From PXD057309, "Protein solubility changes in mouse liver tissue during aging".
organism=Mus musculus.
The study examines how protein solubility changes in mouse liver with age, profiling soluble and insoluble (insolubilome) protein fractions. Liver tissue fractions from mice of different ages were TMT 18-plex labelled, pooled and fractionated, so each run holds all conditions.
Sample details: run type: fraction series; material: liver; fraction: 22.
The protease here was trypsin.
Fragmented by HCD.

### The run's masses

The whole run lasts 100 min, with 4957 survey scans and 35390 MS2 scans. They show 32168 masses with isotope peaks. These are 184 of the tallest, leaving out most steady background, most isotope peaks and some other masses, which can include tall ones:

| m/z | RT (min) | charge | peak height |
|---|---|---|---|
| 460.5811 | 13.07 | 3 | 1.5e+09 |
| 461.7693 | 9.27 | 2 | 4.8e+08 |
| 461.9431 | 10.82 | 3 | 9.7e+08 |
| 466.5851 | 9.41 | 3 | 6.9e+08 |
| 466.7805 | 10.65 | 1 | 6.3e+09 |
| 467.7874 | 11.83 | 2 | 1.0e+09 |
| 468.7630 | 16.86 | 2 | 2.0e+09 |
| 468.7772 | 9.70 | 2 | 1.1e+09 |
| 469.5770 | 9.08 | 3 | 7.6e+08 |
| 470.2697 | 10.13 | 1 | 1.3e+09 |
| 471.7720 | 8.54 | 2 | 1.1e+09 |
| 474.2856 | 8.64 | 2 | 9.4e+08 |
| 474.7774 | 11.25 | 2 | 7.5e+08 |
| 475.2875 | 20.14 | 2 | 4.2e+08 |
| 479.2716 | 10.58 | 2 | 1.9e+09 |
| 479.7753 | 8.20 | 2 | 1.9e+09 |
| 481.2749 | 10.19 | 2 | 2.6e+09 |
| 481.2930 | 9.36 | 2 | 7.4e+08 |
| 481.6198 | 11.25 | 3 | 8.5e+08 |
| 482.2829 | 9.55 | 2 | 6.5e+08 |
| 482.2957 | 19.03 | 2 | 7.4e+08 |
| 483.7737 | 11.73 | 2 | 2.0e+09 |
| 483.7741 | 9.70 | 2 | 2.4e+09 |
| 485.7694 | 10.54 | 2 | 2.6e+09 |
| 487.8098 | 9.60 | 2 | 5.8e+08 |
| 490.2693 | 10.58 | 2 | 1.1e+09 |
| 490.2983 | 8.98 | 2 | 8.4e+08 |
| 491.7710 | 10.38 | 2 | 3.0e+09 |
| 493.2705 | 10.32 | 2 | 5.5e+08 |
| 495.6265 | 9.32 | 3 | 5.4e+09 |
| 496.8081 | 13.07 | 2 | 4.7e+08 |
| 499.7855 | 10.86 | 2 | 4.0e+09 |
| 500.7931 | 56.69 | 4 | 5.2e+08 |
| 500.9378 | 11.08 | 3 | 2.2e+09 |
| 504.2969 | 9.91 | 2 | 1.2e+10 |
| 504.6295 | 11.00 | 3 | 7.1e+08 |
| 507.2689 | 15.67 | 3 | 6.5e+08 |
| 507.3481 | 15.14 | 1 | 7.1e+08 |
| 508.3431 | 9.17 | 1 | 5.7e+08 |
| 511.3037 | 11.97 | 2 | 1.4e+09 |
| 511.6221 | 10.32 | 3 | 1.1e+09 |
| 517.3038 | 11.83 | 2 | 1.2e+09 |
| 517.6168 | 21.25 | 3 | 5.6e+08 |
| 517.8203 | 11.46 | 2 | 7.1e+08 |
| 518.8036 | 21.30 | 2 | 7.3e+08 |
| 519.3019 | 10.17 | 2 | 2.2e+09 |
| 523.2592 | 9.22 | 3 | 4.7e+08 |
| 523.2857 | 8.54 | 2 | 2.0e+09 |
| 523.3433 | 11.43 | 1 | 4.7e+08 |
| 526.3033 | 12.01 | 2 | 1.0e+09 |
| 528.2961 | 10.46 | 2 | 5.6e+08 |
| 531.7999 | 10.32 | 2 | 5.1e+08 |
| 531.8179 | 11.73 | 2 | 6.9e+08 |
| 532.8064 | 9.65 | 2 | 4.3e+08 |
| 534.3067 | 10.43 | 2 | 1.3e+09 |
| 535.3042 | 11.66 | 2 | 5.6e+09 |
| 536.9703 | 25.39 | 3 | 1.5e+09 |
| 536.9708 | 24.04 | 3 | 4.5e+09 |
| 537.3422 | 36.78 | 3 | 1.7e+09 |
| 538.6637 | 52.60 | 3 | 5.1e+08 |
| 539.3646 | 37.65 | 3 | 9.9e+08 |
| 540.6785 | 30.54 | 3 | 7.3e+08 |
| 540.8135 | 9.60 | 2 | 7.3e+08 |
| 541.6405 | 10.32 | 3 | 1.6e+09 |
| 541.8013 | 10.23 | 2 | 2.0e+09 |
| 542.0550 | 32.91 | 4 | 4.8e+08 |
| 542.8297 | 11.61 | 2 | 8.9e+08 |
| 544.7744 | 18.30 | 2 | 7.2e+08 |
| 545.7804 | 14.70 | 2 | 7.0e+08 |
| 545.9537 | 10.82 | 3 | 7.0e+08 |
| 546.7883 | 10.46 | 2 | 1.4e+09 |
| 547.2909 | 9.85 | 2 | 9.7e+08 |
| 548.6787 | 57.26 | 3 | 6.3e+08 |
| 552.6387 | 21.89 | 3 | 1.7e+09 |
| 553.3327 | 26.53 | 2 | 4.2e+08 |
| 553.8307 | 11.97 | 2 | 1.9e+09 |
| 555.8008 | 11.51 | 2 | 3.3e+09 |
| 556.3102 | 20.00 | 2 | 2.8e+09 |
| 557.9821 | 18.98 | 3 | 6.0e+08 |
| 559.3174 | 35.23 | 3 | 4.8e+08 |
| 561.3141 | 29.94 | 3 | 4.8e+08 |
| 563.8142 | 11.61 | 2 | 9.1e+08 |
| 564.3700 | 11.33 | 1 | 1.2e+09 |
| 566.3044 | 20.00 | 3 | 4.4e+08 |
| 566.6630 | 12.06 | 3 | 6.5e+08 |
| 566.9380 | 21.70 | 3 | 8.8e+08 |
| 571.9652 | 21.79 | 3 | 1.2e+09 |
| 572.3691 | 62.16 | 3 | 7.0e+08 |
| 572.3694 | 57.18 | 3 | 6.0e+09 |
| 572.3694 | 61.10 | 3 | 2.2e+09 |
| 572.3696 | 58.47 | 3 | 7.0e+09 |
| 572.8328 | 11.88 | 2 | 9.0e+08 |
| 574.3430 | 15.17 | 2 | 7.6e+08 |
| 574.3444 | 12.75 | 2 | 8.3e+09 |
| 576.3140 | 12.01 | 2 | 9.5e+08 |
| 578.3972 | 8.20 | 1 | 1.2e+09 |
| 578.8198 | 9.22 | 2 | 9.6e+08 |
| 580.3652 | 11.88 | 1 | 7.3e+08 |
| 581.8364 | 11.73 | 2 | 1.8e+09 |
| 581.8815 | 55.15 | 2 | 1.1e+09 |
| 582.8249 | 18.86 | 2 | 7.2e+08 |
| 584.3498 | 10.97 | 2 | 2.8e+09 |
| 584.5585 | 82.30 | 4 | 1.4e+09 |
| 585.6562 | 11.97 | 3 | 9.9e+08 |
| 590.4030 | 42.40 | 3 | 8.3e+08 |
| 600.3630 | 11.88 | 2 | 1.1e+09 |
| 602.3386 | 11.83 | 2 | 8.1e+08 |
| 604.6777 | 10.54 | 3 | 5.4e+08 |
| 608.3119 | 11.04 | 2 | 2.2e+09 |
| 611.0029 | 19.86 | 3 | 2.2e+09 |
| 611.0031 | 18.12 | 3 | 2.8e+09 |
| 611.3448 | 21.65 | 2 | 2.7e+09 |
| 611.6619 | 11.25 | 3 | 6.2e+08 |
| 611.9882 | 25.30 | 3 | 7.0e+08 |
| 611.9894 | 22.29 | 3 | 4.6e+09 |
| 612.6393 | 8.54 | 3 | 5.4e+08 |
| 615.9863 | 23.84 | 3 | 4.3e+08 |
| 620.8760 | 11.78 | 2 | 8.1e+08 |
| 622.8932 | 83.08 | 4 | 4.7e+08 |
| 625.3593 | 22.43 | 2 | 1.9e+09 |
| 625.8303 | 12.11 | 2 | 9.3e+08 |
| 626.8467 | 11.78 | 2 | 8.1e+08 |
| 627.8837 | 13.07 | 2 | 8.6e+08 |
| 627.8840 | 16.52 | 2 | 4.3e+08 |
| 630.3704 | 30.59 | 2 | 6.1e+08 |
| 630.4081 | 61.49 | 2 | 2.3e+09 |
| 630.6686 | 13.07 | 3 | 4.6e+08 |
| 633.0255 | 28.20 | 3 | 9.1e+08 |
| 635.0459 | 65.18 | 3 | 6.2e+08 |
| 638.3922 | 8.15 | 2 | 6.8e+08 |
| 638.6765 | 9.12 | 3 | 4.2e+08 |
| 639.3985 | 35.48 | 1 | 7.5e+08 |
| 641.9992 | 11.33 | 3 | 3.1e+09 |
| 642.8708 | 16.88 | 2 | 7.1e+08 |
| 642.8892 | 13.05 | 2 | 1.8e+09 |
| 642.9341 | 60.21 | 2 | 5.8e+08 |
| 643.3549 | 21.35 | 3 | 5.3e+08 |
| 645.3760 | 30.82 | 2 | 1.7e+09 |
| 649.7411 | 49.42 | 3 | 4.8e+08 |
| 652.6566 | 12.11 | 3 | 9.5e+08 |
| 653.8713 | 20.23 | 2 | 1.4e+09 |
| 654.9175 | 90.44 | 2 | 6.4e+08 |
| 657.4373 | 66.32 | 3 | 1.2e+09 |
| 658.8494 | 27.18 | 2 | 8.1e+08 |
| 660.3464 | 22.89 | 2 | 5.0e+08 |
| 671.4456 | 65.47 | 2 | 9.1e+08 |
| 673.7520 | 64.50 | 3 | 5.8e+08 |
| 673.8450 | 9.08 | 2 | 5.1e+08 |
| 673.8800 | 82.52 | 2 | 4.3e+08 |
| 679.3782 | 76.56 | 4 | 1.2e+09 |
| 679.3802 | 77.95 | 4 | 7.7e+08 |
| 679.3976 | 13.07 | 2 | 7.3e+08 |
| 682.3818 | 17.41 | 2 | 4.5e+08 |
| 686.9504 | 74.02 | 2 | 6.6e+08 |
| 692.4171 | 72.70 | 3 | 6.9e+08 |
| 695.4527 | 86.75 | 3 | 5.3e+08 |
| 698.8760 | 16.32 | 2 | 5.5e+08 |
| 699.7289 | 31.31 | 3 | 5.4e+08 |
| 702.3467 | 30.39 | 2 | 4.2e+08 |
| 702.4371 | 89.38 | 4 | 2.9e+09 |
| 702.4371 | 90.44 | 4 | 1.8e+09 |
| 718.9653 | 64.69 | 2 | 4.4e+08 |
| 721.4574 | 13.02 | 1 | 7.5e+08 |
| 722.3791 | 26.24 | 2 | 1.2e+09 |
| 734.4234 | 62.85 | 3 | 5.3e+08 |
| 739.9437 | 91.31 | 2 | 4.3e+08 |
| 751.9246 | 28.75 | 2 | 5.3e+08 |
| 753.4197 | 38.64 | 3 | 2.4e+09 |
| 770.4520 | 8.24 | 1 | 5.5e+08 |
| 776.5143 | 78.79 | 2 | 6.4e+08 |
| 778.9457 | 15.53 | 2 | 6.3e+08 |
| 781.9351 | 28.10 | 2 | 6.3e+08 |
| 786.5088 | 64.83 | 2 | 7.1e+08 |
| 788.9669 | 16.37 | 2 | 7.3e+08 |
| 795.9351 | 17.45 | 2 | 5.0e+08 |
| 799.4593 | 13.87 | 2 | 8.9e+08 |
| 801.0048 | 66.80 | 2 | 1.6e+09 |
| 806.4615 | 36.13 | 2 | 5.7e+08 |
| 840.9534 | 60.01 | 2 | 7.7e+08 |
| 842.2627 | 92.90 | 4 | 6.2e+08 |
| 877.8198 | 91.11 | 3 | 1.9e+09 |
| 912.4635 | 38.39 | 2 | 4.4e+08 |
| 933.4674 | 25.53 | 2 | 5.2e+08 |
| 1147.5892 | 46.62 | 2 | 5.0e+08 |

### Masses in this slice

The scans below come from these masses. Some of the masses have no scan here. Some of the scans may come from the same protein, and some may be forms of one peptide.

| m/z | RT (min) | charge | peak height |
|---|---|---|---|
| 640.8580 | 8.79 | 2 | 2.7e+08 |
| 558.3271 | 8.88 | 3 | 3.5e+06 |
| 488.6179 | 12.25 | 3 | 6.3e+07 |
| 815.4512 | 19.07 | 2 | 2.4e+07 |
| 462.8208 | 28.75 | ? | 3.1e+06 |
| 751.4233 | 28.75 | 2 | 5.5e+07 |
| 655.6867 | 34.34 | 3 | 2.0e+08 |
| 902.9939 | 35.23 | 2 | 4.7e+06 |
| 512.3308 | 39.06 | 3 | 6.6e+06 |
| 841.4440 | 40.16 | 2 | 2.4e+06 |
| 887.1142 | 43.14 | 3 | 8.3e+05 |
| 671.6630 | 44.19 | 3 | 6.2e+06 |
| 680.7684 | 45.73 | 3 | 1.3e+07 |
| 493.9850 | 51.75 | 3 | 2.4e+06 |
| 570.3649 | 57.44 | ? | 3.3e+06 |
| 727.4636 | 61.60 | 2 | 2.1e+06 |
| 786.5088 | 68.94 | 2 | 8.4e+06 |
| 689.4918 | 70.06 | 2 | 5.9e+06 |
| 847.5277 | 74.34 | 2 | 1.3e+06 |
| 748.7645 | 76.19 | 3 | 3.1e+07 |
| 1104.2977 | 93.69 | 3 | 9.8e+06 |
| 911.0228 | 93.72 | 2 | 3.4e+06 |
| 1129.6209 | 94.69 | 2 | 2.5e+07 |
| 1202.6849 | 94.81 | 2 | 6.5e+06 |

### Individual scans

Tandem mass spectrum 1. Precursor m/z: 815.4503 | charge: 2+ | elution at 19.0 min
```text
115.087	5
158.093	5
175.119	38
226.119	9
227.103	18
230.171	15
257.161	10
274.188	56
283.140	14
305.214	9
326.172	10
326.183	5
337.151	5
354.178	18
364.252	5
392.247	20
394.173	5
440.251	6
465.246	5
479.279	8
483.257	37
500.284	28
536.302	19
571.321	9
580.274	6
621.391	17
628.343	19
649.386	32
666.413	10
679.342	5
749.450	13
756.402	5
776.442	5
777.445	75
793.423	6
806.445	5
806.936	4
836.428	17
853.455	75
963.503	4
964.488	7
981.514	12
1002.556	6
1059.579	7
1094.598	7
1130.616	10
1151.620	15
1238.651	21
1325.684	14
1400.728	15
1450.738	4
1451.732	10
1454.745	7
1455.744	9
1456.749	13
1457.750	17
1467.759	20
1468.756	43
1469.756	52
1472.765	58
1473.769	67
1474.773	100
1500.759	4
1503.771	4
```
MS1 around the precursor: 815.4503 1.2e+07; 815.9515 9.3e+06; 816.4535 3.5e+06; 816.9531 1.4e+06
Interpretation: [TMTpro]-SSGLQPQGAPEVR
Reliability: 99%
Protein: Kinesin family member 13B (Kif13b, A0A286YCV9)
Assigned peaks: 853.455: y8; 777.445: b5; 274.188: y2; 175.119: y1; 483.257: y4-NH3; 649.386: b4; 500.284: y4; 1238.651: y12; 392.247: b1; 536.302: b3; 628.343: y6; 354.178: int QPQ; 227.103: int PE; 836.428: y8-NH3; 621.391: a4; 1151.620: y11; 283.140: int PQG; 749.450: a5; 981.514: y9; 326.172: int PEV; 257.161: y2-NH3; 1130.616: b9; 305.214: intact tag; 226.119: int QP; 571.321: y5; 479.279: b2; 1059.579: b8; 964.488: y9-NH3; 1094.598: y10; 1002.556: b7; 580.274: int PQGAPE; 158.093: y1-NH3; 364.252: a1; 756.402: y7; 806.445: parent-H2O^2; 806.936: parent-NH3^2; 963.503: y9-H2O

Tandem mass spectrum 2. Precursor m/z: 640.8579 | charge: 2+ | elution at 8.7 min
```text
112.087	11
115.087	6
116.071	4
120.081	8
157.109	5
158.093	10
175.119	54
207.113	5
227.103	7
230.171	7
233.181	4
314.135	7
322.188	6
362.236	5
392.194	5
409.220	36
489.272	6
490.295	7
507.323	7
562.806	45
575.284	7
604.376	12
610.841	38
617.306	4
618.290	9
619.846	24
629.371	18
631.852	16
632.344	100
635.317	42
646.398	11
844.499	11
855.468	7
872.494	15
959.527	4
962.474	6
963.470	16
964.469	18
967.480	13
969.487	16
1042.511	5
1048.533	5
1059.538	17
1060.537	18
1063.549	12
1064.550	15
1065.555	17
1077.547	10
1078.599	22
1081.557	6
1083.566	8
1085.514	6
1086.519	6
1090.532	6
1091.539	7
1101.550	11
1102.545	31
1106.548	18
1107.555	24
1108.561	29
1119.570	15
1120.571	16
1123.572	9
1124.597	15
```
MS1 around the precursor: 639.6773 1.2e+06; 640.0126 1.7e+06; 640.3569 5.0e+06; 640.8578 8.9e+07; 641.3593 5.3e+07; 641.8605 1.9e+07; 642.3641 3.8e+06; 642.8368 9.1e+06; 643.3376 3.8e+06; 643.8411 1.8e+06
Interpretation: [TMTpro]-GQRPESFR
Reliability: 99%
Protein: Sigma intracellular receptor 2 (Tmem97, Q8VD00)
Assigned peaks: 632.344: parent-NH3^2; 175.119: y1; 635.317: y5; 409.220: y3; 629.371: b3-NH3; 631.852: parent-H2O^2; 872.494: b5; 844.499: a5; 112.087: immonium R-NH3; 646.398: b3; 158.093: y1-NH3; 618.290: y5-NH3; 120.081: immonium F; 855.468: b5-NH3; 314.135: int PES; 490.295: b2; 322.188: y2; 157.109: y1-H2O; 392.194: y3-NH3; 362.236: b1; 959.527: b6; 617.306: y5-H2O

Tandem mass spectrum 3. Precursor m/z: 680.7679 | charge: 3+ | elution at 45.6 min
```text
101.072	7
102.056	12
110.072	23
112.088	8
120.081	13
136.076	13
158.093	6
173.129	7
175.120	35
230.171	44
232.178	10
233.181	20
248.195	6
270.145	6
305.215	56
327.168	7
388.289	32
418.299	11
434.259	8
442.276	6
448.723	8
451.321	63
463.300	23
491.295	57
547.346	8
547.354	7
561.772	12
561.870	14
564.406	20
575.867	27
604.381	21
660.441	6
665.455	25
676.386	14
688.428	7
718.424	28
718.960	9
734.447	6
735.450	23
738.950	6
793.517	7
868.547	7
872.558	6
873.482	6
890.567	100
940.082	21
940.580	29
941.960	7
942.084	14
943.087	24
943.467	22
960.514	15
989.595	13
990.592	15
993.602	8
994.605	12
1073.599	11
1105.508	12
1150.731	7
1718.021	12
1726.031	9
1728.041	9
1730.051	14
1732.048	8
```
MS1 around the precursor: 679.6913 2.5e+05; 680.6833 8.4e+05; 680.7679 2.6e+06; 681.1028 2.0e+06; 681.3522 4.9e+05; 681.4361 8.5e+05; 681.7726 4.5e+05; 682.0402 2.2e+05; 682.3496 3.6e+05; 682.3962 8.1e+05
Interpretation: [TMTpro]-WINK[TMTpro]PQTLK[TMTpro]
Reliability: 99%
Protein: Telomerase protein component 1 (Tep1, P97499)
Assigned peaks: 890.567: y5; 451.321: y1; 491.295: b1; 305.215: intact tag; 718.424: b3; 575.867: b4^2; 665.455: y3; 463.300: a1; 604.381: b2; 564.406: y2; 718.960: y7^2; 688.428: b6^2; 101.072: immonium Q; 793.517: y4; 1150.731: b4; 327.168: int PQT; 872.558: y5-H2O; 738.950: b7^2; 660.441: int INK[TMTpro]

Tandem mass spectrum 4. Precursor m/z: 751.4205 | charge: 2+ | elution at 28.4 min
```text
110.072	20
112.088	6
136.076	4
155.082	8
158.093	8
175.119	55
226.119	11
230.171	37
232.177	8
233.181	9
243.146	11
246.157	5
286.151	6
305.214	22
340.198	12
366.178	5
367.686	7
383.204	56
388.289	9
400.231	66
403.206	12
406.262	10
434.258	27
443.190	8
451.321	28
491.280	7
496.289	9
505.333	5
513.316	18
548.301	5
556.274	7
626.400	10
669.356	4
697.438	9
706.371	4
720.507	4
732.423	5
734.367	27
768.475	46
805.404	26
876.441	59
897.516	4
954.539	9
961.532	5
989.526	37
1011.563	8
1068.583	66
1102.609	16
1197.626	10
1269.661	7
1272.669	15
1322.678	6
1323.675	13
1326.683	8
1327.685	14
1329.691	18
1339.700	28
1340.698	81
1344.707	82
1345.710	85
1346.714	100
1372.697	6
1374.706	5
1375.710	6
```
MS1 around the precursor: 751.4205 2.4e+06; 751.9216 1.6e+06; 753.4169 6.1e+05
Interpretation: [TMTpro]-EGGGEAALLPGAR
Reliability: 99%
Protein: Induced myeloid leukemia cell differentiation protein Mcl-1 homolog (Mcl1, P97287)
Assigned peaks: 400.231: y4; 1068.583: y12; 876.441: b7; 383.204: y4-NH3; 175.119: y1; 768.475: y8; 989.526: b8; 734.367: b5; 434.258: b1; 805.404: b6; 305.214: intact tag; 513.316: y5; 1102.609: b9; 226.119: int PGA; 406.262: a1; 626.400: y6; 496.289: y5-NH3; 697.438: y7; 954.539: y10; 1011.563: y11; 158.093: y1-NH3; 155.082: int PG; 491.280: b2; 112.088: immonium R-NH3; 286.151: y3-NH3; 246.157: y2; 548.301: b3; 961.532: a8; 897.516: y9; 706.371: a5

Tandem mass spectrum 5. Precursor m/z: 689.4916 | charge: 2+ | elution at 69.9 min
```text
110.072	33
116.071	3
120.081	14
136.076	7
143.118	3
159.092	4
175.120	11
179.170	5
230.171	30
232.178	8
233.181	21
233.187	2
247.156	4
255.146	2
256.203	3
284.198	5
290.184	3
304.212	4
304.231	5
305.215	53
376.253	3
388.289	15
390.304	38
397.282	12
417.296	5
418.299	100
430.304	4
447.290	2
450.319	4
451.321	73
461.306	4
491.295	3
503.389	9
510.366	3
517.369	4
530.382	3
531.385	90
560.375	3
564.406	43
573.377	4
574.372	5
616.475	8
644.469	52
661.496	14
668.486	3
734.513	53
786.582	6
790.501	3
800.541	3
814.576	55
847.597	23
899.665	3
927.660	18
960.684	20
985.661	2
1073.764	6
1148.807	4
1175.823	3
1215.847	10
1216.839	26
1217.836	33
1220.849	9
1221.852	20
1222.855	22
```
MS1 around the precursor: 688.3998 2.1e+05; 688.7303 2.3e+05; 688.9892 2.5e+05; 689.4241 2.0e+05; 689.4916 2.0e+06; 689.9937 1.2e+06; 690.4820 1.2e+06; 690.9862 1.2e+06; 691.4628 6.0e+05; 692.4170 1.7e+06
Interpretation: [TMTpro]-LLLAVLK[TMTpro]
Reliability: 85%
Protein: Mismatch repair endonuclease PMS2 (Pms2, P54279) (or a close relative)
Assigned peaks: 418.299: b1; 531.385: b2; 451.321: y1; 814.576: b5; 734.513: y4; 305.215: intact tag; 644.469: b3; 564.406: y2; 390.304: a1; 847.597: y5; 960.684: y6; 927.660: b6; 397.282: int LLAV; 503.389: a2; 616.475: a3; 786.582: a5; 284.198: int LAV; 899.665: a6

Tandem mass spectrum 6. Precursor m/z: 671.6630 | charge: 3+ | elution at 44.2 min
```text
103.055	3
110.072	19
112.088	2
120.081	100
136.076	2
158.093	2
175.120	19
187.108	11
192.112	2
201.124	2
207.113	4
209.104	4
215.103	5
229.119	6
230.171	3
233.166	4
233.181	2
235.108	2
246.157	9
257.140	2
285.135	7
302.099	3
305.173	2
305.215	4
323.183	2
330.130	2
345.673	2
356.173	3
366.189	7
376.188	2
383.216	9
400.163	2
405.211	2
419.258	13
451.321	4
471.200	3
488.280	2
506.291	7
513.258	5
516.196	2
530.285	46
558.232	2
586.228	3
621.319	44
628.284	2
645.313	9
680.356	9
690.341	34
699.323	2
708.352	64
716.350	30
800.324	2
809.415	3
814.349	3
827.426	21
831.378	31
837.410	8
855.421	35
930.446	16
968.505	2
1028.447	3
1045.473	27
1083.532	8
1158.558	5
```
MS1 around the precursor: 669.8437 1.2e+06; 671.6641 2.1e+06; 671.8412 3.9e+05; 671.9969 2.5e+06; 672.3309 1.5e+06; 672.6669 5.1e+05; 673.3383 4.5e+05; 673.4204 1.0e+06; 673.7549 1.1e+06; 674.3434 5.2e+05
Interpretation: [TMTpro]-NSDSFIDVDADFHAR
Reliability: 99%
Protein: Terminal uridylyltransferase 7 (Tut7, Q5BLK4)
Assigned peaks: 120.081: immonium F; 708.352: b4; 530.285: y4; 621.319: b3; 855.421: b5; 690.341: b4-H2O; 831.378: y7; 716.350: y6; 1045.473: y9; 827.426: a5; 110.072: immonium H; 175.120: y1; 930.446: y8; 419.258: b1; 187.108: int DV-CO; 645.313: y5; 680.356: a4; 383.216: y3; 246.157: y2; 837.410: b5-H2O; 1083.532: b7; 285.135: int FH; 506.291: b2; 366.189: y3-NH3; 229.119: int ID; 215.103: int DV; 1158.558: y10; 513.258: y4-NH3; 207.113: int SF-CO; 209.104: int HA; 305.215: intact tag; 814.349: y7-NH3; 302.099: int DAD; 471.200: int ADFH; 356.173: int FHA; 1028.447: y9-NH3; 699.323: y6-NH3; 488.280: b2-H2O; 330.130: int DVD; 400.163: int DFH; 235.108: int SF; 628.284: y5-NH3; 376.188: int FID; 158.093: y1-NH3; 201.124: int ID-CO; 112.088: immonium R-NH3; 968.505: b6; 257.140: int FH-CO; 192.112: y3^2

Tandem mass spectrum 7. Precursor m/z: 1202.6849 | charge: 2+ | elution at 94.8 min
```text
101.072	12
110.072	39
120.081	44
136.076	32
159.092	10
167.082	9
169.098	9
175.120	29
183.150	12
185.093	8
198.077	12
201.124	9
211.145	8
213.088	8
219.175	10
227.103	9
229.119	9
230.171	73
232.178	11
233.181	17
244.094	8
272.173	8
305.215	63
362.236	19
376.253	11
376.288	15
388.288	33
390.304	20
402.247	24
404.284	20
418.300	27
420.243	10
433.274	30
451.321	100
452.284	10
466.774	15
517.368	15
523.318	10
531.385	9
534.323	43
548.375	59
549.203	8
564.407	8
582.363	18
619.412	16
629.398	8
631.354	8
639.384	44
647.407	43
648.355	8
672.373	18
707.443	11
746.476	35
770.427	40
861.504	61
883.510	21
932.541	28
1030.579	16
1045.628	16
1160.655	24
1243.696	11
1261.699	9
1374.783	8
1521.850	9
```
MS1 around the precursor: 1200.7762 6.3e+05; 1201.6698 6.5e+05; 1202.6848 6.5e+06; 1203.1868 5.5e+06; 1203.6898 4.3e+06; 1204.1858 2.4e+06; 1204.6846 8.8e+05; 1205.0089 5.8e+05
Interpretation: [TMTpro]-GATIVDALDTLFIMGMK[TMTpro]
Reliability: 99%
Protein: Mannosyl-oligosaccharide 1,2-alpha-mannosidase IA (Man1a1, P45700)
Assigned peaks: 451.321: y1; 305.215: intact tag; 861.504: b6; 120.081: immonium F; 639.384: y3; 534.323: b3; 647.407: b4; 770.427: y4; 746.476: b5; 433.274: b2; 932.541: b7; 1160.655: b9; 883.510: y5; 362.236: b1; 582.363: y2; 1030.579: y6; 619.412: a4; 1045.628: b8; 1243.696: b10-H2O; 201.124: int LD-CO; 1261.699: b10; 229.119: int LD; 1521.850: b12; 1374.783: b11; 629.398: b4-H2O

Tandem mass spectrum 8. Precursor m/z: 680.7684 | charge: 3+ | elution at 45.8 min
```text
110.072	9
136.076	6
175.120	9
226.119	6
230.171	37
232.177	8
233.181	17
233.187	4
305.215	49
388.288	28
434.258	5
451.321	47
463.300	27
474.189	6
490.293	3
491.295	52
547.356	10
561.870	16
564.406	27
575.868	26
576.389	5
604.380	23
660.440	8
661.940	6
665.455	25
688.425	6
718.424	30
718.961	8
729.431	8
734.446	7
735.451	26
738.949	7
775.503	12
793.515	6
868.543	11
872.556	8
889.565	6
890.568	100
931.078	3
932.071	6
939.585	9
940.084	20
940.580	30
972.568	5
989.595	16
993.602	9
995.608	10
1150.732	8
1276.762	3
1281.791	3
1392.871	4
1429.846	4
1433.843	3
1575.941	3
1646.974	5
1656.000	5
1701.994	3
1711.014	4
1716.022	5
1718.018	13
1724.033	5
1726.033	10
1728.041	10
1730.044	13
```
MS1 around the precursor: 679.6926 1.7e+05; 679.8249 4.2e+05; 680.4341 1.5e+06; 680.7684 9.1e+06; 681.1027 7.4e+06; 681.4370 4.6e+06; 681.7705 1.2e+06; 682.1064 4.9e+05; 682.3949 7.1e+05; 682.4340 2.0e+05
Same precursor as scan 3 and at about the same time. Recurring here: scan 3's b6^2, b7^2, y1, y2, y3, y4, y5 and y7^2.
Interpretation: [TMTpro]-WINK[TMTpro]PQTLK[TMTpro]
Reliability: 99%
Protein: Telomerase protein component 1 (Tep1, P97499)
Assigned peaks: 890.568: y5; 491.295: b1; 305.215: intact tag; 451.321: y1; 718.424: b3; 463.300: a1; 564.406: y2; 575.868: b4^2; 665.455: y3; 604.380: b2; 775.503: y8^2; 547.356: int NK[TMTpro]; 1150.732: b4; 872.556: y5-H2O; 718.961: y7^2; 660.440: int INK[TMTpro]; 738.949: b7^2; 661.940: y6^2; 688.425: b6^2; 226.119: int PQ; 793.515: y4; 576.389: a2

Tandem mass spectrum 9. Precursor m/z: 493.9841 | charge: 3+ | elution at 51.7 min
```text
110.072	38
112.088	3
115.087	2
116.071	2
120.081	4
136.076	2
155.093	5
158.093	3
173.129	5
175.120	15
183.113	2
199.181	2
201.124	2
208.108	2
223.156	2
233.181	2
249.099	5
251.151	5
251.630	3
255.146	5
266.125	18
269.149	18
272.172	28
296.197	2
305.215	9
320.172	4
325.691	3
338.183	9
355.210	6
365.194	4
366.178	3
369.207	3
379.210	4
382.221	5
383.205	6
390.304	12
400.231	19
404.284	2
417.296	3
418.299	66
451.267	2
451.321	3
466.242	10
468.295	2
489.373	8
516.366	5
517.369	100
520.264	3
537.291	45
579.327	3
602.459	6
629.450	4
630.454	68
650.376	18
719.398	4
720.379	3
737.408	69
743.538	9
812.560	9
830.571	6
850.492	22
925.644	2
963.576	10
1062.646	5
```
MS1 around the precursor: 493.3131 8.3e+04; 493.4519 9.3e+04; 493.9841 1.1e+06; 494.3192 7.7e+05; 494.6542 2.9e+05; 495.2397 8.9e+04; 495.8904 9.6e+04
Interpretation: [TMTpro]-LVLISLHQPR
Reliability: 99%
Protein: ATP-binding cassette sub-family G member 8 (Abcg8, Q9DBM0)
Assigned peaks: 517.369: b2; 737.408: y6; 630.454: b3; 418.299: b1; 537.291: y4; 110.072: immonium H; 272.172: y2; 850.492: y7; 400.231: y3; 269.149: y4^2; 266.125: int HQ; 650.376: y5; 175.120: y1; 390.304: a1; 466.242: int SLHQ; 963.576: y8; 305.215: intact tag; 812.560: b5-H2O; 338.183: int SLH; 743.538: b4; 489.373: a2; 830.571: b5; 383.205: y3-NH3; 602.459: a3; 1062.646: y9; 173.129: int IS-CO; 251.151: int LH; 382.221: y3-H2O; 255.146: y2-NH3; 379.210: int LHQ; 320.172: int SLH-H2O; 719.398: y6-H2O; 520.264: y4-NH3; 369.207: y6^2; 158.093: y1-NH3; 720.379: y6-NH3; 112.088: immonium R-NH3; 325.691: y5^2; 201.124: int IS; 183.113: int IS-H2O; 925.644: b6-H2O; 451.267: int ISLH; 223.156: int LH-CO

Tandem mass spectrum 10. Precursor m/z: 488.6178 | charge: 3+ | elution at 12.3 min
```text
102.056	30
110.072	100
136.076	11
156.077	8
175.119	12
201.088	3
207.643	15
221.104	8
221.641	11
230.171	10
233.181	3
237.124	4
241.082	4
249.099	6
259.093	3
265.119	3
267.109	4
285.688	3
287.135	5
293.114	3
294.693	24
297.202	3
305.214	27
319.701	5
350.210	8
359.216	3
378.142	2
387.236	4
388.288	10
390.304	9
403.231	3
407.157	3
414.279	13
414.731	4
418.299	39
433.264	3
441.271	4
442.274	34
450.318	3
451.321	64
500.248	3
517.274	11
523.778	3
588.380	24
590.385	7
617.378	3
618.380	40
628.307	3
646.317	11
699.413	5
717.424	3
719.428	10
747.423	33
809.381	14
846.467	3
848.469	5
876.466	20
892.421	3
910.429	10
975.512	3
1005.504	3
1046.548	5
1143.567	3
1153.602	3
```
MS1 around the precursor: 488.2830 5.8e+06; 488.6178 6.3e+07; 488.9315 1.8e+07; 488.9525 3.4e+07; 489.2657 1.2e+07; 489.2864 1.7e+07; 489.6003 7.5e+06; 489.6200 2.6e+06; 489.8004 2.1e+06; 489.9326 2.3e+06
Interpretation: [TMTpro]-LAEEEHK[TMTpro]
Reliability: 99%
Protein: Peptidyl-prolyl cis-trans isomerase FKBP4 (Fkbp4, P30416)
Assigned peaks: 110.072: immonium H; 451.321: y1; 618.380: b3; 418.299: b1; 747.423: b4; 102.056: immonium E; 305.214: intact tag; 588.380: y2; 294.693: y2^2; 876.466: b5; 719.428: a4; 390.304: a1; 350.210: y3-H2O^2; 590.385: a3; 249.099: int EH-H2O; 848.469: a5; 699.413: y3-H2O; 1046.548: y6; 241.082: int EE-H2O; 267.109: int EH; 414.731: y4-H2O^2; 717.424: y3; 201.088: int AE; 975.512: y5; 359.216: y3^2; 523.778: y6^2; 259.093: int EE; 846.467: y4
Apparently also in the isolation window: [TMTpro]-HLTYENVER (3+, m/z 488.93): 175.119: y1; 403.231: y3; 517.274: y4; 646.317: y5; 809.381: y6; 910.429: y7

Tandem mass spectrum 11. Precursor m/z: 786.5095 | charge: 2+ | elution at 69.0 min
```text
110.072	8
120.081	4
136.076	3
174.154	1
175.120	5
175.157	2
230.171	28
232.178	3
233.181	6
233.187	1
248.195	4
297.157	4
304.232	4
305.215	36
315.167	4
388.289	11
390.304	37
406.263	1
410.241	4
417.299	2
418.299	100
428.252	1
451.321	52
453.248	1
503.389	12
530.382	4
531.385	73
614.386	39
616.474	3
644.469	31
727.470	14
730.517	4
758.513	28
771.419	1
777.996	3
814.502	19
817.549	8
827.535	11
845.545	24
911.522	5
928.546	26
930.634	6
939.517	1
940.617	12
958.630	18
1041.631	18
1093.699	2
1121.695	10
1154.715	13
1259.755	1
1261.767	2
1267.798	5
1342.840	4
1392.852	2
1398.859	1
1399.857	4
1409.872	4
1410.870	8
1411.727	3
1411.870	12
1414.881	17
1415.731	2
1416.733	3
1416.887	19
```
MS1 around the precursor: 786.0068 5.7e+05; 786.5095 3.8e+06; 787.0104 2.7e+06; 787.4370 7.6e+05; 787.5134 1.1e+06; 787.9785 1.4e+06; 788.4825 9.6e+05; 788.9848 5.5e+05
Interpretation: [TMTpro]-LIINSLYK[TMTpro]
Reliability: 99%
Protein: Endoplasmin (Hsp90b1, P08113)
Assigned peaks: 418.299: b1; 531.385: b2; 451.321: y1; 614.386: y2; 390.304: a1; 305.215: intact tag; 644.469: b3; 758.513: b4; 928.546: y5; 845.545: b5; 814.502: y4; 958.630: b6; 1041.631: y6; 727.470: y3; 1154.715: y7; 940.617: b6-H2O; 503.389: a2; 827.535: b5-H2O; 1121.695: b7; 817.549: a5; 930.634: a6; 911.522: y5-NH3; 315.167: int INS; 730.517: a4; 297.157: int INS-H2O; 616.474: a3; 136.076: immonium Y; 777.996: parent-NH3^2; 1093.699: a7; 428.252: int IINS

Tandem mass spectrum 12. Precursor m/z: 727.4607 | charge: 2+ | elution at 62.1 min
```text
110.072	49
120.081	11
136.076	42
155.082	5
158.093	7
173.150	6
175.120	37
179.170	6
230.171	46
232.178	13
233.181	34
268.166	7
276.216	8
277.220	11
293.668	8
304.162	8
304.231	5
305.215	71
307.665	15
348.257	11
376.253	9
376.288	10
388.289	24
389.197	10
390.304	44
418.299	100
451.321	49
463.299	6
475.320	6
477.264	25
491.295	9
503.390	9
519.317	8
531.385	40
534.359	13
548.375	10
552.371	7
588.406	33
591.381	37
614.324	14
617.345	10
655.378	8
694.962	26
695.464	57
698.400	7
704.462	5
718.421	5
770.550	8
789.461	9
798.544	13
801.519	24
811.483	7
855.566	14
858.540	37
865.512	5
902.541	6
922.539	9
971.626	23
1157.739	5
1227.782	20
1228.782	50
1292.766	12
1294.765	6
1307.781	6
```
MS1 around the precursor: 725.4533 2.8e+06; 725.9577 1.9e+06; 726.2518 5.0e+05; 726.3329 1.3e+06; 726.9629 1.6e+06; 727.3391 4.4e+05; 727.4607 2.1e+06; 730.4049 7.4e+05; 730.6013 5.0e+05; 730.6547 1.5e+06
Interpretation: [TMTpro]-WLNALTK[TMTpro]
Reliability: 85%
Also possible: [TMTpro]-LLGPLGM[Oxidation]K[TMTpro] isolated at M+1, 5%
The evidence is split between these peptides.
Protein: Kinesin family member 13B (Kif13b, A0A286YCV9)
Assigned peaks (top candidate): 305.215: intact tag; 451.321: y1; 534.359: y2-H2O; 789.461: b4; 491.295: b1; 552.371: y2; 463.299: a1; 902.541: b5; 718.421: b3

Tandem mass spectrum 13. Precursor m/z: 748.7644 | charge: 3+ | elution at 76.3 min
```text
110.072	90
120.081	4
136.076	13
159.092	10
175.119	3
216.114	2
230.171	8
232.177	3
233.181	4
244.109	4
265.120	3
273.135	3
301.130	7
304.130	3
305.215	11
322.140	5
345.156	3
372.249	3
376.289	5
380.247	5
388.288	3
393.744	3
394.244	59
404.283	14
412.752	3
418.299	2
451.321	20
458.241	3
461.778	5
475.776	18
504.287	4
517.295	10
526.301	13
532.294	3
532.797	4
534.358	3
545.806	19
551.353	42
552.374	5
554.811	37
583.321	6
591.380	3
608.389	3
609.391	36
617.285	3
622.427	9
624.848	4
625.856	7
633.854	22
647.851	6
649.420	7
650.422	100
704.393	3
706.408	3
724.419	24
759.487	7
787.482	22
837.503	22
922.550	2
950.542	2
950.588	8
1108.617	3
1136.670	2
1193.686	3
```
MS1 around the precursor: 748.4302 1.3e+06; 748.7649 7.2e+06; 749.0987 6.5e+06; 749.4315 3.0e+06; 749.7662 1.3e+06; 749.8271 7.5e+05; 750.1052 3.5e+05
Interpretation: [TMTpro]-VFVHYTGWLLDGTK[TMTpro]
Reliability: 99%
Protein: Peptidyl-prolyl cis-trans isomerase FKBP4 (Fkbp4, P30416)
Assigned peaks: 650.422: b3; 110.072: immonium H; 394.244: b4^2; 551.353: b2; 554.811: b7^2; 609.391: y3; 724.419: y4; 837.503: y5; 787.482: b4; 451.321: y1; 545.806: b7-H2O^2; 475.776: b5^2; 404.283: b1; 136.076: immonium Y; 526.301: b6^2; 305.215: intact tag; 517.295: b6-H2O^2; 159.092: immonium W; 622.427: a3; 950.588: y6; 759.487: a4; 301.130: int HY; 647.851: b8^2; 552.374: y2; 322.140: int YTG; 376.289: a1; 120.081: immonium F; 244.109: int GW; 1193.686: y8; 345.156: int TGW; 704.393: b9^2; 304.130: int YTG-H2O; 273.135: int HY-CO; 706.408: y4-H2O; 591.380: y3-H2O; 534.358: y2-H2O; 1108.617: b7; 265.120: int YT; 458.241: int TGWL; 532.294: y11^3; 216.114: int GW-CO; 922.550: a5; 950.542: b5; 1136.670: y7

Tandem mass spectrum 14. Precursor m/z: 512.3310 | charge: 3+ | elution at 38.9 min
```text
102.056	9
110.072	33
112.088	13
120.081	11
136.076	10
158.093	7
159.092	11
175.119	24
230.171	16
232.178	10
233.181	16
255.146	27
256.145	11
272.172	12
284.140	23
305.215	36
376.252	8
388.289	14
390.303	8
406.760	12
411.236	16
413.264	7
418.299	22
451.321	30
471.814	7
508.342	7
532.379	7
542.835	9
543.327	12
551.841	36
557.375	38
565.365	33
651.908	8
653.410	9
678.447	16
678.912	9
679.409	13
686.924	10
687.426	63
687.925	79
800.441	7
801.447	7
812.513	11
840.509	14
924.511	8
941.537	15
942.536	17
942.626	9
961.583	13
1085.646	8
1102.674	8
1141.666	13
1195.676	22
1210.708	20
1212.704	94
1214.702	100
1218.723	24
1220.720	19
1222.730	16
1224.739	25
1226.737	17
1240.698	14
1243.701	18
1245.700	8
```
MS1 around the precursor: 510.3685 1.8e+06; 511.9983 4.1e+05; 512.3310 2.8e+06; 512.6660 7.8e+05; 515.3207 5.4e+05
Interpretation: [TMTpro]-IRPWINK[TMTpro]
Reliability: 99%
Protein: RNA-binding protein 25 (Rbm25, B2RY56)
Assigned peaks: 557.375: b2-NH3; 305.215: intact tag; 565.365: y2; 451.321: y1; 418.299: b1; 678.447: y3; 840.509: b4-NH3; 112.088: immonium R-NH3; 961.583: y5; 159.092: immonium W; 542.835: b6^2; 390.303: a1

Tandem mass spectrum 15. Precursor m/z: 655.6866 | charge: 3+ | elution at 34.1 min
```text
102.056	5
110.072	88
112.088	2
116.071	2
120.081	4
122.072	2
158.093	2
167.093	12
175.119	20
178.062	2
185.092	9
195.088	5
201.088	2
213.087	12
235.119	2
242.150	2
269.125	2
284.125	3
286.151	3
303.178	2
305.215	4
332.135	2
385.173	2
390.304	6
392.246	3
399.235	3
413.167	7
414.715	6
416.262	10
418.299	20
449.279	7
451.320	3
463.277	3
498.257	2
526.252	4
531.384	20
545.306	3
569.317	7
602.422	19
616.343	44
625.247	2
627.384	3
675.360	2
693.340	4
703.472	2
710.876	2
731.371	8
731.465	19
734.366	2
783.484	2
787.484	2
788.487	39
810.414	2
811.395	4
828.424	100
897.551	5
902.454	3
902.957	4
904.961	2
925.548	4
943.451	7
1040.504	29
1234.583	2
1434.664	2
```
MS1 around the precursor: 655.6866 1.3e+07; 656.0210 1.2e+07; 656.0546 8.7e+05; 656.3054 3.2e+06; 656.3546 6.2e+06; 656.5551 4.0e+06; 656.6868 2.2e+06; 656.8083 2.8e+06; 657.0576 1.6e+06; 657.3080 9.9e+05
Interpretation: [TMTpro]-LLAEGHPDPDAELQR
Reliability: 99%
Protein: RNA-binding protein 25 (Rbm25, B2RY56)
Assigned peaks: 828.424: y7; 110.072: immonium H; 616.343: y5; 788.487: b5; 1040.504: y9; 418.299: b1; 531.384: b2; 175.119: y1; 731.465: b4; 602.422: b3; 213.087: int PD; 167.093: int GH-CO; 416.262: y3; 185.092: int PD-CO; 731.371: y6; 943.451: y8; 413.167: int PDAE; 569.317: b8^2; 390.304: a1; 414.715: y7^2; 897.551: a6; 102.056: immonium E; 195.088: int GH; 305.215: intact tag; 811.395: y7-NH3; 925.548: b6; 526.252: int PDAEL; 463.277: b6^2; 284.125: int PDA; 286.151: y2-NH3; 399.235: y3-NH3; 545.306: y4; 625.247: int PDPDAE; 1234.583: y11; 703.472: a4; 112.088: immonium R-NH3; 810.414: y7-H2O; 675.360: b10^2; 158.093: y1-NH3; 242.150: int LQ; 1434.664: y13; 303.178: y2; 201.088: int AE; 235.119: int HP; 710.876: b11^2

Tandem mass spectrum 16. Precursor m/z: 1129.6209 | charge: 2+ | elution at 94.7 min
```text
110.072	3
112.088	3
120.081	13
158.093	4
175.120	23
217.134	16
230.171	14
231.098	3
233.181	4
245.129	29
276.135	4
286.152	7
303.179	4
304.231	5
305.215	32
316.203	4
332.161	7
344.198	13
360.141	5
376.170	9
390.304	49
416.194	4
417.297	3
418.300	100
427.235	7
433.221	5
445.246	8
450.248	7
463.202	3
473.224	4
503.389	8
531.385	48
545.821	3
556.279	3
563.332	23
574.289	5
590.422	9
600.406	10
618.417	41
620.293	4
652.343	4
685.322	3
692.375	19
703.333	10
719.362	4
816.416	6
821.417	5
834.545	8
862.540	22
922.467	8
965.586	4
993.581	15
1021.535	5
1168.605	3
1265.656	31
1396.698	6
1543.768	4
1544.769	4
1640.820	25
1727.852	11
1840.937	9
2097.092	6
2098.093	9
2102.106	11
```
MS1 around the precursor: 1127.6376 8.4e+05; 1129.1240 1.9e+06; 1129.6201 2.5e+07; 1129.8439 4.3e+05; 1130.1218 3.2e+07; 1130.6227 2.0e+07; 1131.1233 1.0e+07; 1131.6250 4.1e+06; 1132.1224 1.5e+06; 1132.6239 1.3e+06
Interpretation: [TMTpro]-LLSPFMPFVTEELFQR
Reliability: 99%
Protein: Valine--tRNA ligase (Vars1, Q9Z1Q9)
Assigned peaks: 418.300: b1; 390.304: a1; 531.385: b2; 618.417: b3; 305.215: intact tag; 1265.656: y10; 245.129: int PF; 1640.820: y13; 563.332: y4; 175.120: y1; 862.540: b5; 692.375: y5; 217.134: int PF-CO; 993.581: b6; 120.081: immonium F; 344.198: int PFV; 1727.852: y14; 600.406: b3-H2O; 703.333: int PFVTEE; 376.170: int PFM; 1840.937: y15; 590.422: a3; 834.545: a5; 503.389: a2; 445.246: int LSPF; 922.467: y7; 332.161: int SPF; 286.152: y2-NH3; 450.248: y3; 1396.698: y11; 360.141: int TEE; 1021.535: y8; 821.417: y6; 433.221: y3-NH3; 574.289: int PFVTE; 719.362: int PFMPFV; 965.586: a6; 303.179: y2; 1544.769: y12 isotope; 276.135: int FQ; 1543.768: y12; 473.224: int PFMP; 620.293: int PFMPF; 158.093: y1-NH3; 1168.605: y9; 463.202: int SPFM; 231.098: int TE; 112.088: immonium R-NH3

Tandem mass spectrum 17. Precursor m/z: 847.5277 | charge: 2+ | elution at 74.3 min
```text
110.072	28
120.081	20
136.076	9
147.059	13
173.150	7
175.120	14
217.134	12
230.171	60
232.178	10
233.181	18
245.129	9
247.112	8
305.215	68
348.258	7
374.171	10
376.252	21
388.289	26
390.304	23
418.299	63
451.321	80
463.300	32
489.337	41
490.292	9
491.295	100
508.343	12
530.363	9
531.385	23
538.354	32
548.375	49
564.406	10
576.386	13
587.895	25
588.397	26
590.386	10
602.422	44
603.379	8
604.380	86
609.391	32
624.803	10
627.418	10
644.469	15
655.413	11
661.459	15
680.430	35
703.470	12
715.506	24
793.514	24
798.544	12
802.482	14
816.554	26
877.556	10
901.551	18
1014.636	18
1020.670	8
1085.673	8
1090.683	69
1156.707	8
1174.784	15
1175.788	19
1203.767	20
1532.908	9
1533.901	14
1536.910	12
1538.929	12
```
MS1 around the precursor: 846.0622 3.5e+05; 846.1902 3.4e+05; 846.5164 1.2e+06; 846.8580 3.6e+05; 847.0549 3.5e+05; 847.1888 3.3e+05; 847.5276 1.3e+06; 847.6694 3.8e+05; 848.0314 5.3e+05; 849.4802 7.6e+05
Interpretation: [TMTpro]-WLPTVIAASK[TMTpro]
Reliability: 90%
Protein: Ubiquitin-like modifier-activating enzyme ATG7 (Atg7, Q9D906)
Assigned peaks: 491.295: b1; 604.380: b2; 451.321: y1; 1090.683: y8; 305.215: intact tag; 680.430: y4; 463.300: a1; 538.354: y2; 609.391: y3; 793.514: y5; 1203.767: y9; 1014.636: b6; 901.551: b5; 802.482: b4; 576.386: a2; 1085.673: b7; 1156.707: b8

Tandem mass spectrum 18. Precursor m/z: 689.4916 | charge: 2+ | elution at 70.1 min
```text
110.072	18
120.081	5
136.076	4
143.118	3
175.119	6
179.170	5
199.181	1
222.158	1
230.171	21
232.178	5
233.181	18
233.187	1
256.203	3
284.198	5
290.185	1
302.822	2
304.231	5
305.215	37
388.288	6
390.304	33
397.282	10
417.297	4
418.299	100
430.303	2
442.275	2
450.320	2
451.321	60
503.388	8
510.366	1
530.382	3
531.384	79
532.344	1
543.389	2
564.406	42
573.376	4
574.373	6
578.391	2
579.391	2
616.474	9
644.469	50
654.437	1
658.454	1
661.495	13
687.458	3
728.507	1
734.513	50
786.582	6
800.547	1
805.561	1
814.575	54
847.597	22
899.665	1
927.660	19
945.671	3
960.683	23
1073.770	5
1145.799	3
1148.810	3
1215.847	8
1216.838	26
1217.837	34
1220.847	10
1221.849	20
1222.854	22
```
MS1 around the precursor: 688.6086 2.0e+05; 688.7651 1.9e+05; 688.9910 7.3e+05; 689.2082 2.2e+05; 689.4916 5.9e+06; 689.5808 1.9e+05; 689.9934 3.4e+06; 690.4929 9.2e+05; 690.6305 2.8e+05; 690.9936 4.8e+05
Same precursor as scan 5 and at about the same time. Recurring here: that scan's b3, b5, b6, y1, y2, y4, y5 and y6.
Interpretation: [TMTpro]-LLLAVLK[TMTpro]
Reliability: 90%
Protein: Mismatch repair endonuclease PMS2 (Pms2, P54279) (or a close relative)
Assigned peaks: 418.299: b1; 531.384: b2; 451.321: y1; 814.575: b5; 644.469: b3; 734.513: y4; 564.406: y2; 305.215: intact tag; 390.304: a1; 960.683: y6; 847.597: y5; 927.660: b6; 397.282: int LLAV; 616.474: a3; 503.388: a2; 786.582: a5; 284.198: int LAV; 899.665: a6

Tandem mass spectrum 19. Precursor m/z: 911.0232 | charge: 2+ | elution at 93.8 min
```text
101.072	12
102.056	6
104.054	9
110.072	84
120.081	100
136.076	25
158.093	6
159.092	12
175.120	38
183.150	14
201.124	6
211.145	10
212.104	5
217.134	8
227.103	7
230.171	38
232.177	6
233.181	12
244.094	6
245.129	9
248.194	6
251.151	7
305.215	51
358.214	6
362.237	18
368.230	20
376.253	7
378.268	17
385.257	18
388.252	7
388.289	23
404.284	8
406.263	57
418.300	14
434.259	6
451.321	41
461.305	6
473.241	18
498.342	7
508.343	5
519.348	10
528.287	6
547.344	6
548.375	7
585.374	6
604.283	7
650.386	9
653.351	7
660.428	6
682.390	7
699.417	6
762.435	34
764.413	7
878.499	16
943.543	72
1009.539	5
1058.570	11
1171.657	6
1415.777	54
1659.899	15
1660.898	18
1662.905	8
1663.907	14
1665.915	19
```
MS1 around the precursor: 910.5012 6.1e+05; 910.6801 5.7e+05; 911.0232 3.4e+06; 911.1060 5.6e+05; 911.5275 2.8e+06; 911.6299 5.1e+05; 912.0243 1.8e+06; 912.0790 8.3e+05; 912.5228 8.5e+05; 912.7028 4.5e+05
Interpretation: [TMTpro]-TPFIDMLNSLPLR
Reliability: 99%
Protein: Non-lysosomal glucosylceramidase (Gba2, Q69ZF3)
Assigned peaks: 120.081: immonium F; 943.543: y8; 406.263: b1; 1415.777: y12; 305.215: intact tag; 175.120: y1; 368.230: y3-NH3; 385.257: y3; 473.241: int PFID; 378.268: a1; 878.499: b5; 183.150: int LP-CO; 1058.570: y9; 211.145: int LP; 650.386: b3; 245.129: int PF; 104.054: immonium M; 217.134: int PF-CO; 498.342: y4; 604.283: int PFIDM; 682.390: y6-NH3; 585.374: y5; 699.417: y6; 358.214: int PFI; 1171.657: y10; 158.093: y1-NH3; 201.124: int SL; 1009.539: b6

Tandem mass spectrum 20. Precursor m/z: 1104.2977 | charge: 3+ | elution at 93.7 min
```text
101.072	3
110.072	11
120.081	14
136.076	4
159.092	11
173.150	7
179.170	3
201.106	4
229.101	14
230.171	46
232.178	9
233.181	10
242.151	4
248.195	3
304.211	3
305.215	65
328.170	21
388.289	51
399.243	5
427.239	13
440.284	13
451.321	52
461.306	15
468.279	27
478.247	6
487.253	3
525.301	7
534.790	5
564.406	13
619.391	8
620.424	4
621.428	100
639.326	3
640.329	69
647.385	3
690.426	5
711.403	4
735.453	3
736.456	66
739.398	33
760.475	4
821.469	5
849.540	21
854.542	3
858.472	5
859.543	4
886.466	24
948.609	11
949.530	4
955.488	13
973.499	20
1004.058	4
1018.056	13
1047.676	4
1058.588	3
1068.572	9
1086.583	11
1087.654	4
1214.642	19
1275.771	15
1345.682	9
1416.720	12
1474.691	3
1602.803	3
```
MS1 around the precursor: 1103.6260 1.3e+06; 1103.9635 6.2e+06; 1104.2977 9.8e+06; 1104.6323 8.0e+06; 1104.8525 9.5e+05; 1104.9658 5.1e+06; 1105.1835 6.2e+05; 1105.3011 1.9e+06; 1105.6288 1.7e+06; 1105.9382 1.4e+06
Interpretation: [TMTpro]-YGDVFSLQMGWK[TMTpro]PM[Oxidation]VVINGLK[TMTpro]
Reliability: 95%
Protein: Cytochrome P450 2D10 (Cyp2d10, P24456) (or a close relative)
Assigned peaks: 621.428: y3; 640.329: b3; 305.215: intact tag; 451.321: y1; 739.398: b4; 468.279: b1; 886.466: b5; 973.499: b6; 1214.642: b8; 120.081: immonium F; 955.488: b6-H2O; 440.284: a1; 564.406: y2; 159.092: immonium W; 1086.583: b7; 1345.682: b9; 1068.572: b7-H2O; 619.391: int WK[TMTpro]; 525.301: b2; 858.472: a5; 711.403: a4; 242.151: int LQ; 136.076: immonium Y; 101.072: immonium Q; 1058.588: a7

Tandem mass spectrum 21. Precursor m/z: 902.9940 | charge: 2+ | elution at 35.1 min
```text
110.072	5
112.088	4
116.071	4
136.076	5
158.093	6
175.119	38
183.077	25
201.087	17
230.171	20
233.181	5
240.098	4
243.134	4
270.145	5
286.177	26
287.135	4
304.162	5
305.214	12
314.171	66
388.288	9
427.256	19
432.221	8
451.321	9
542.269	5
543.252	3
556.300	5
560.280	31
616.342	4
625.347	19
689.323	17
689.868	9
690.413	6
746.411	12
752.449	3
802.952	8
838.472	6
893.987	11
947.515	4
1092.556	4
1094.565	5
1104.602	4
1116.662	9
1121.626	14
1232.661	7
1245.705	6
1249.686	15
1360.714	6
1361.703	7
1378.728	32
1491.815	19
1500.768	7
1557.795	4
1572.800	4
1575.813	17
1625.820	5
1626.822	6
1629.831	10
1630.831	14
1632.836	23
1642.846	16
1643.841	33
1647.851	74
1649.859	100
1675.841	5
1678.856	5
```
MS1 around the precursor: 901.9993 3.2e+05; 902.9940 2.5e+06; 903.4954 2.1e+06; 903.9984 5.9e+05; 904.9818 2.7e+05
Interpretation: [Acetyl]-SALLEQK[TMTpro]EQQER
Reliability: 99%
Protein: Ankyrin repeat domain-containing protein 40 (Ankrd40, Q5SUE8)
Assigned peaks: 314.171: b3; 175.119: y1; 1378.728: y8; 560.280: y4; 286.177: a3; 183.077: b2-H2O; 427.256: b4; 1491.815: y9; 625.347: y7^2; 689.323: y5; 201.087: b2; 1249.686: y7; 1121.626: y6; 746.411: y9^2; 305.214: intact tag; 893.987: parent-H2O^2; 689.868: y8^2; 1116.662: b7; 432.221: y3; 802.952: y10^2; 1232.661: y7-NH3; 1361.703: y8-NH3; 1245.705: b8; 838.472: y11^2; 158.093: y1-NH3; 690.413: int EQK[TMTpro]; 1360.714: y8-H2O; 556.300: b5; 304.162: y2; 542.269: y4-H2O; 243.134: int LE; 112.088: immonium R-NH3; 616.342: y7-H2O^2; 1104.602: y6-NH3; 287.135: y2-NH3; 543.252: y4-NH3

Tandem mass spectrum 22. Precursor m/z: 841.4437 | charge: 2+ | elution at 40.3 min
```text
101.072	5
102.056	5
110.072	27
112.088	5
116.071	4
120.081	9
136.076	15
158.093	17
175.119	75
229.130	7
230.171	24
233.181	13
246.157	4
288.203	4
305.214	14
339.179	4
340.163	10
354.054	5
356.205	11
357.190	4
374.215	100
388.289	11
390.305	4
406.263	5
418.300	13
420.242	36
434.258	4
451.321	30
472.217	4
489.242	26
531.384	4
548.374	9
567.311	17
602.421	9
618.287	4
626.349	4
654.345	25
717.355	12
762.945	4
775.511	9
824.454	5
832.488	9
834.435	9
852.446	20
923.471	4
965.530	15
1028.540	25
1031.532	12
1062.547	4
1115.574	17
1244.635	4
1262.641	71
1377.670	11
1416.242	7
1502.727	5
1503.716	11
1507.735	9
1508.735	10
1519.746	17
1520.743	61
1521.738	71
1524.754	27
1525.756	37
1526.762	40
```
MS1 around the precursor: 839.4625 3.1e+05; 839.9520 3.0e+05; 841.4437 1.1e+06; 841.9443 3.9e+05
Interpretation: [TMTpro]-DFSPTIVEDQAR
Reliability: 99%
Protein: Terminal uridylyltransferase 7 (Tut7, Q5BLK4)
Assigned peaks: 374.215: y3; 175.119: y1; 1262.641: y11; 420.242: b1; 489.242: y4; 1028.540: y9; 654.345: b3; 852.446: b5; 1115.574: y10; 158.093: y1-NH3; 567.311: b2; 965.530: b6; 305.214: intact tag; 717.355: y6; 356.205: y3-H2O; 120.081: immonium F; 834.435: b5-H2O; 229.130: y2-NH3; 112.088: immonium R-NH3; 102.056: immonium E; 101.072: immonium Q; 824.454: a5; 357.190: y3-NH3; 472.217: y4-NH3; 626.349: a3; 1244.635: y11-H2O; 618.287: y5; 246.157: y2

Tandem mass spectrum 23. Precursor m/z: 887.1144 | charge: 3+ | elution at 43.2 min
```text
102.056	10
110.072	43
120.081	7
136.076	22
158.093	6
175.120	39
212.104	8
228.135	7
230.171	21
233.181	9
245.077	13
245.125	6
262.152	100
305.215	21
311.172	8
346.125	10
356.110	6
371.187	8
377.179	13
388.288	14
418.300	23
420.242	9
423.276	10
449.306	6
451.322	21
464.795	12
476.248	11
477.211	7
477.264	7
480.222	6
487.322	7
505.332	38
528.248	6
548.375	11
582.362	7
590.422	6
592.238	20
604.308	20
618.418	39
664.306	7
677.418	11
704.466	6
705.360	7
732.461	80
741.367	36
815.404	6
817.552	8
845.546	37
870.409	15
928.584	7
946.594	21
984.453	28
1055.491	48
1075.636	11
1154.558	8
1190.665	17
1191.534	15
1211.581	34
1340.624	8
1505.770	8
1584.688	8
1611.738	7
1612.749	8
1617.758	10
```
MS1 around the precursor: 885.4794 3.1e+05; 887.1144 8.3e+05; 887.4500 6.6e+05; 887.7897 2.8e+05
Interpretation: [TMTpro]-LSINLTEDEEGVANEHQVDSR
Reliability: 99%
Protein: Terminal uridylyltransferase 7 (Tut7, Q5BLK4)
Assigned peaks: 262.152: y2; 732.461: b4; 1055.491: y9; 110.072: immonium H; 618.418: b3; 175.120: y1; 505.332: b2; 845.546: b5; 741.367: y6; 1211.581: y11; 984.453: y8; 418.300: b1; 946.594: b6; 305.215: intact tag; 604.308: y5; 1190.665: b8; 870.409: y7; 245.077: int ED; 377.179: y3; 1075.636: b7; 476.248: y4; 346.125: int TED; 102.056: immonium E; 371.187: y6^2; 1340.624: y12; 1154.558: y10; 1505.770: b11; 1584.688: y14; 817.552: a5; 487.322: b2-H2O; 228.135: int IN; 928.584: b6-H2O; 704.466: a4; 590.422: a3; 528.248: y9^2; 245.125: y2-NH3; 158.093: y1-NH3; 480.222: int HQVD

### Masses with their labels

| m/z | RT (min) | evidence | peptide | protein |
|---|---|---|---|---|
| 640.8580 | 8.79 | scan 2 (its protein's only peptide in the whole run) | [TMTpro]-GQRPESFR | Tmem97 (rests on one peptide) |
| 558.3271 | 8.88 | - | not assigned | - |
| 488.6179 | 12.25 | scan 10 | [TMTpro]-LAEEEHK[TMTpro] | Fkbp4 |
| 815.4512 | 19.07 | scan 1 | [TMTpro]-SSGLQPQGAPEVR | Kif13b |
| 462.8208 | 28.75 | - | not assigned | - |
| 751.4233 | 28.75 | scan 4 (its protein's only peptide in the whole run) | [TMTpro]-EGGGEAALLPGAR | Mcl1 (rests on one peptide) |
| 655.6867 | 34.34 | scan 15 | [TMTpro]-LLAEGHPDPDAELQR | Rbm25 |
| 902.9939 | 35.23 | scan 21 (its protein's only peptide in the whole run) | [Acetyl]-SALLEQK[TMTpro]EQQER | Ankrd40 (rests on one peptide) |
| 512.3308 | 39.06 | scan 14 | [TMTpro]-IRPWINK[TMTpro] | Rbm25 |
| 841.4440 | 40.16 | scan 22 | [TMTpro]-DFSPTIVEDQAR | Tut7 |
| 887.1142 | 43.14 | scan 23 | [TMTpro]-LSINLTEDEEGVANEHQVDSR | Tut7 |
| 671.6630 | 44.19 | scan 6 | [TMTpro]-NSDSFIDVDADFHAR | Tut7 |
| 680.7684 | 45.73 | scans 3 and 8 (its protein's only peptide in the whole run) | [TMTpro]-WINK[TMTpro]PQTLK[TMTpro] | Tep1 (rests on one peptide) |
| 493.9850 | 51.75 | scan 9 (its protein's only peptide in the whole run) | [TMTpro]-LVLISLHQPR | Abcg8 (rests on one peptide) |
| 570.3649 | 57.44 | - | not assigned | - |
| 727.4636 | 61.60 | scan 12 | [TMTpro]-WLNALTK[TMTpro] | Kif13b |
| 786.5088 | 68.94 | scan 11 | [TMTpro]-LIINSLYK[TMTpro] | Hsp90b1 |
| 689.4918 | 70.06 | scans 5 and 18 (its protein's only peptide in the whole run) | [TMTpro]-LLLAVLK[TMTpro] | Pms2 (or a close relative) (rests on one peptide) |
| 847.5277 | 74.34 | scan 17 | [TMTpro]-WLPTVIAASK[TMTpro] | Atg7 |
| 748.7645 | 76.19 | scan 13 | [TMTpro]-VFVHYTGWLLDGTK[TMTpro] | Fkbp4 |
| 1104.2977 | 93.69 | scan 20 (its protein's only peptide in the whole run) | [TMTpro]-YGDVFSLQMGWK[TMTpro]PM[Oxidation]VVINGLK[TMTpro] | Cyp2d10 (or a close relative) (rests on one peptide) |
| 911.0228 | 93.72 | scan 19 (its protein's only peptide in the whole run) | [TMTpro]-TPFIDMLNSLPLR | Gba2 (rests on one peptide) |
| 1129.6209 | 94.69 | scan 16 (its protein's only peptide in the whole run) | [TMTpro]-LLSPFMPFVTEELFQR | Vars1 (rests on one peptide) |
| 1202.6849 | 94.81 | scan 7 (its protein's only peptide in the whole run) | [TMTpro]-GATIVDALDTLFIMGMK[TMTpro] | Man1a1 (rests on one peptide) |

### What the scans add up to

- Scans 1 and 12: 2 peptides of Kinesin family member 13B (Kif13b, A0A286YCV9). These scans cover residues 1095-1101 and 1798-1810 of its 1847 residues.
- Scans 6, 22 and 23: 3 peptides of Terminal uridylyltransferase 7 (Tut7, Q5BLK4). These scans cover residues 378-392, 860-880 and 1007-1018 of its 1491 residues.
- Scans 10 and 13: 2 peptides of Peptidyl-prolyl cis-trans isomerase FKBP4 (Fkbp4, P30416). These scans cover residues 53-66 and 418-424 of its 458 residues.
- Scans 14 and 15: 2 peptides of RNA-binding protein 25 (Rbm25, B2RY56). These scans cover residues 545-559 and 766-772 of its 838 residues.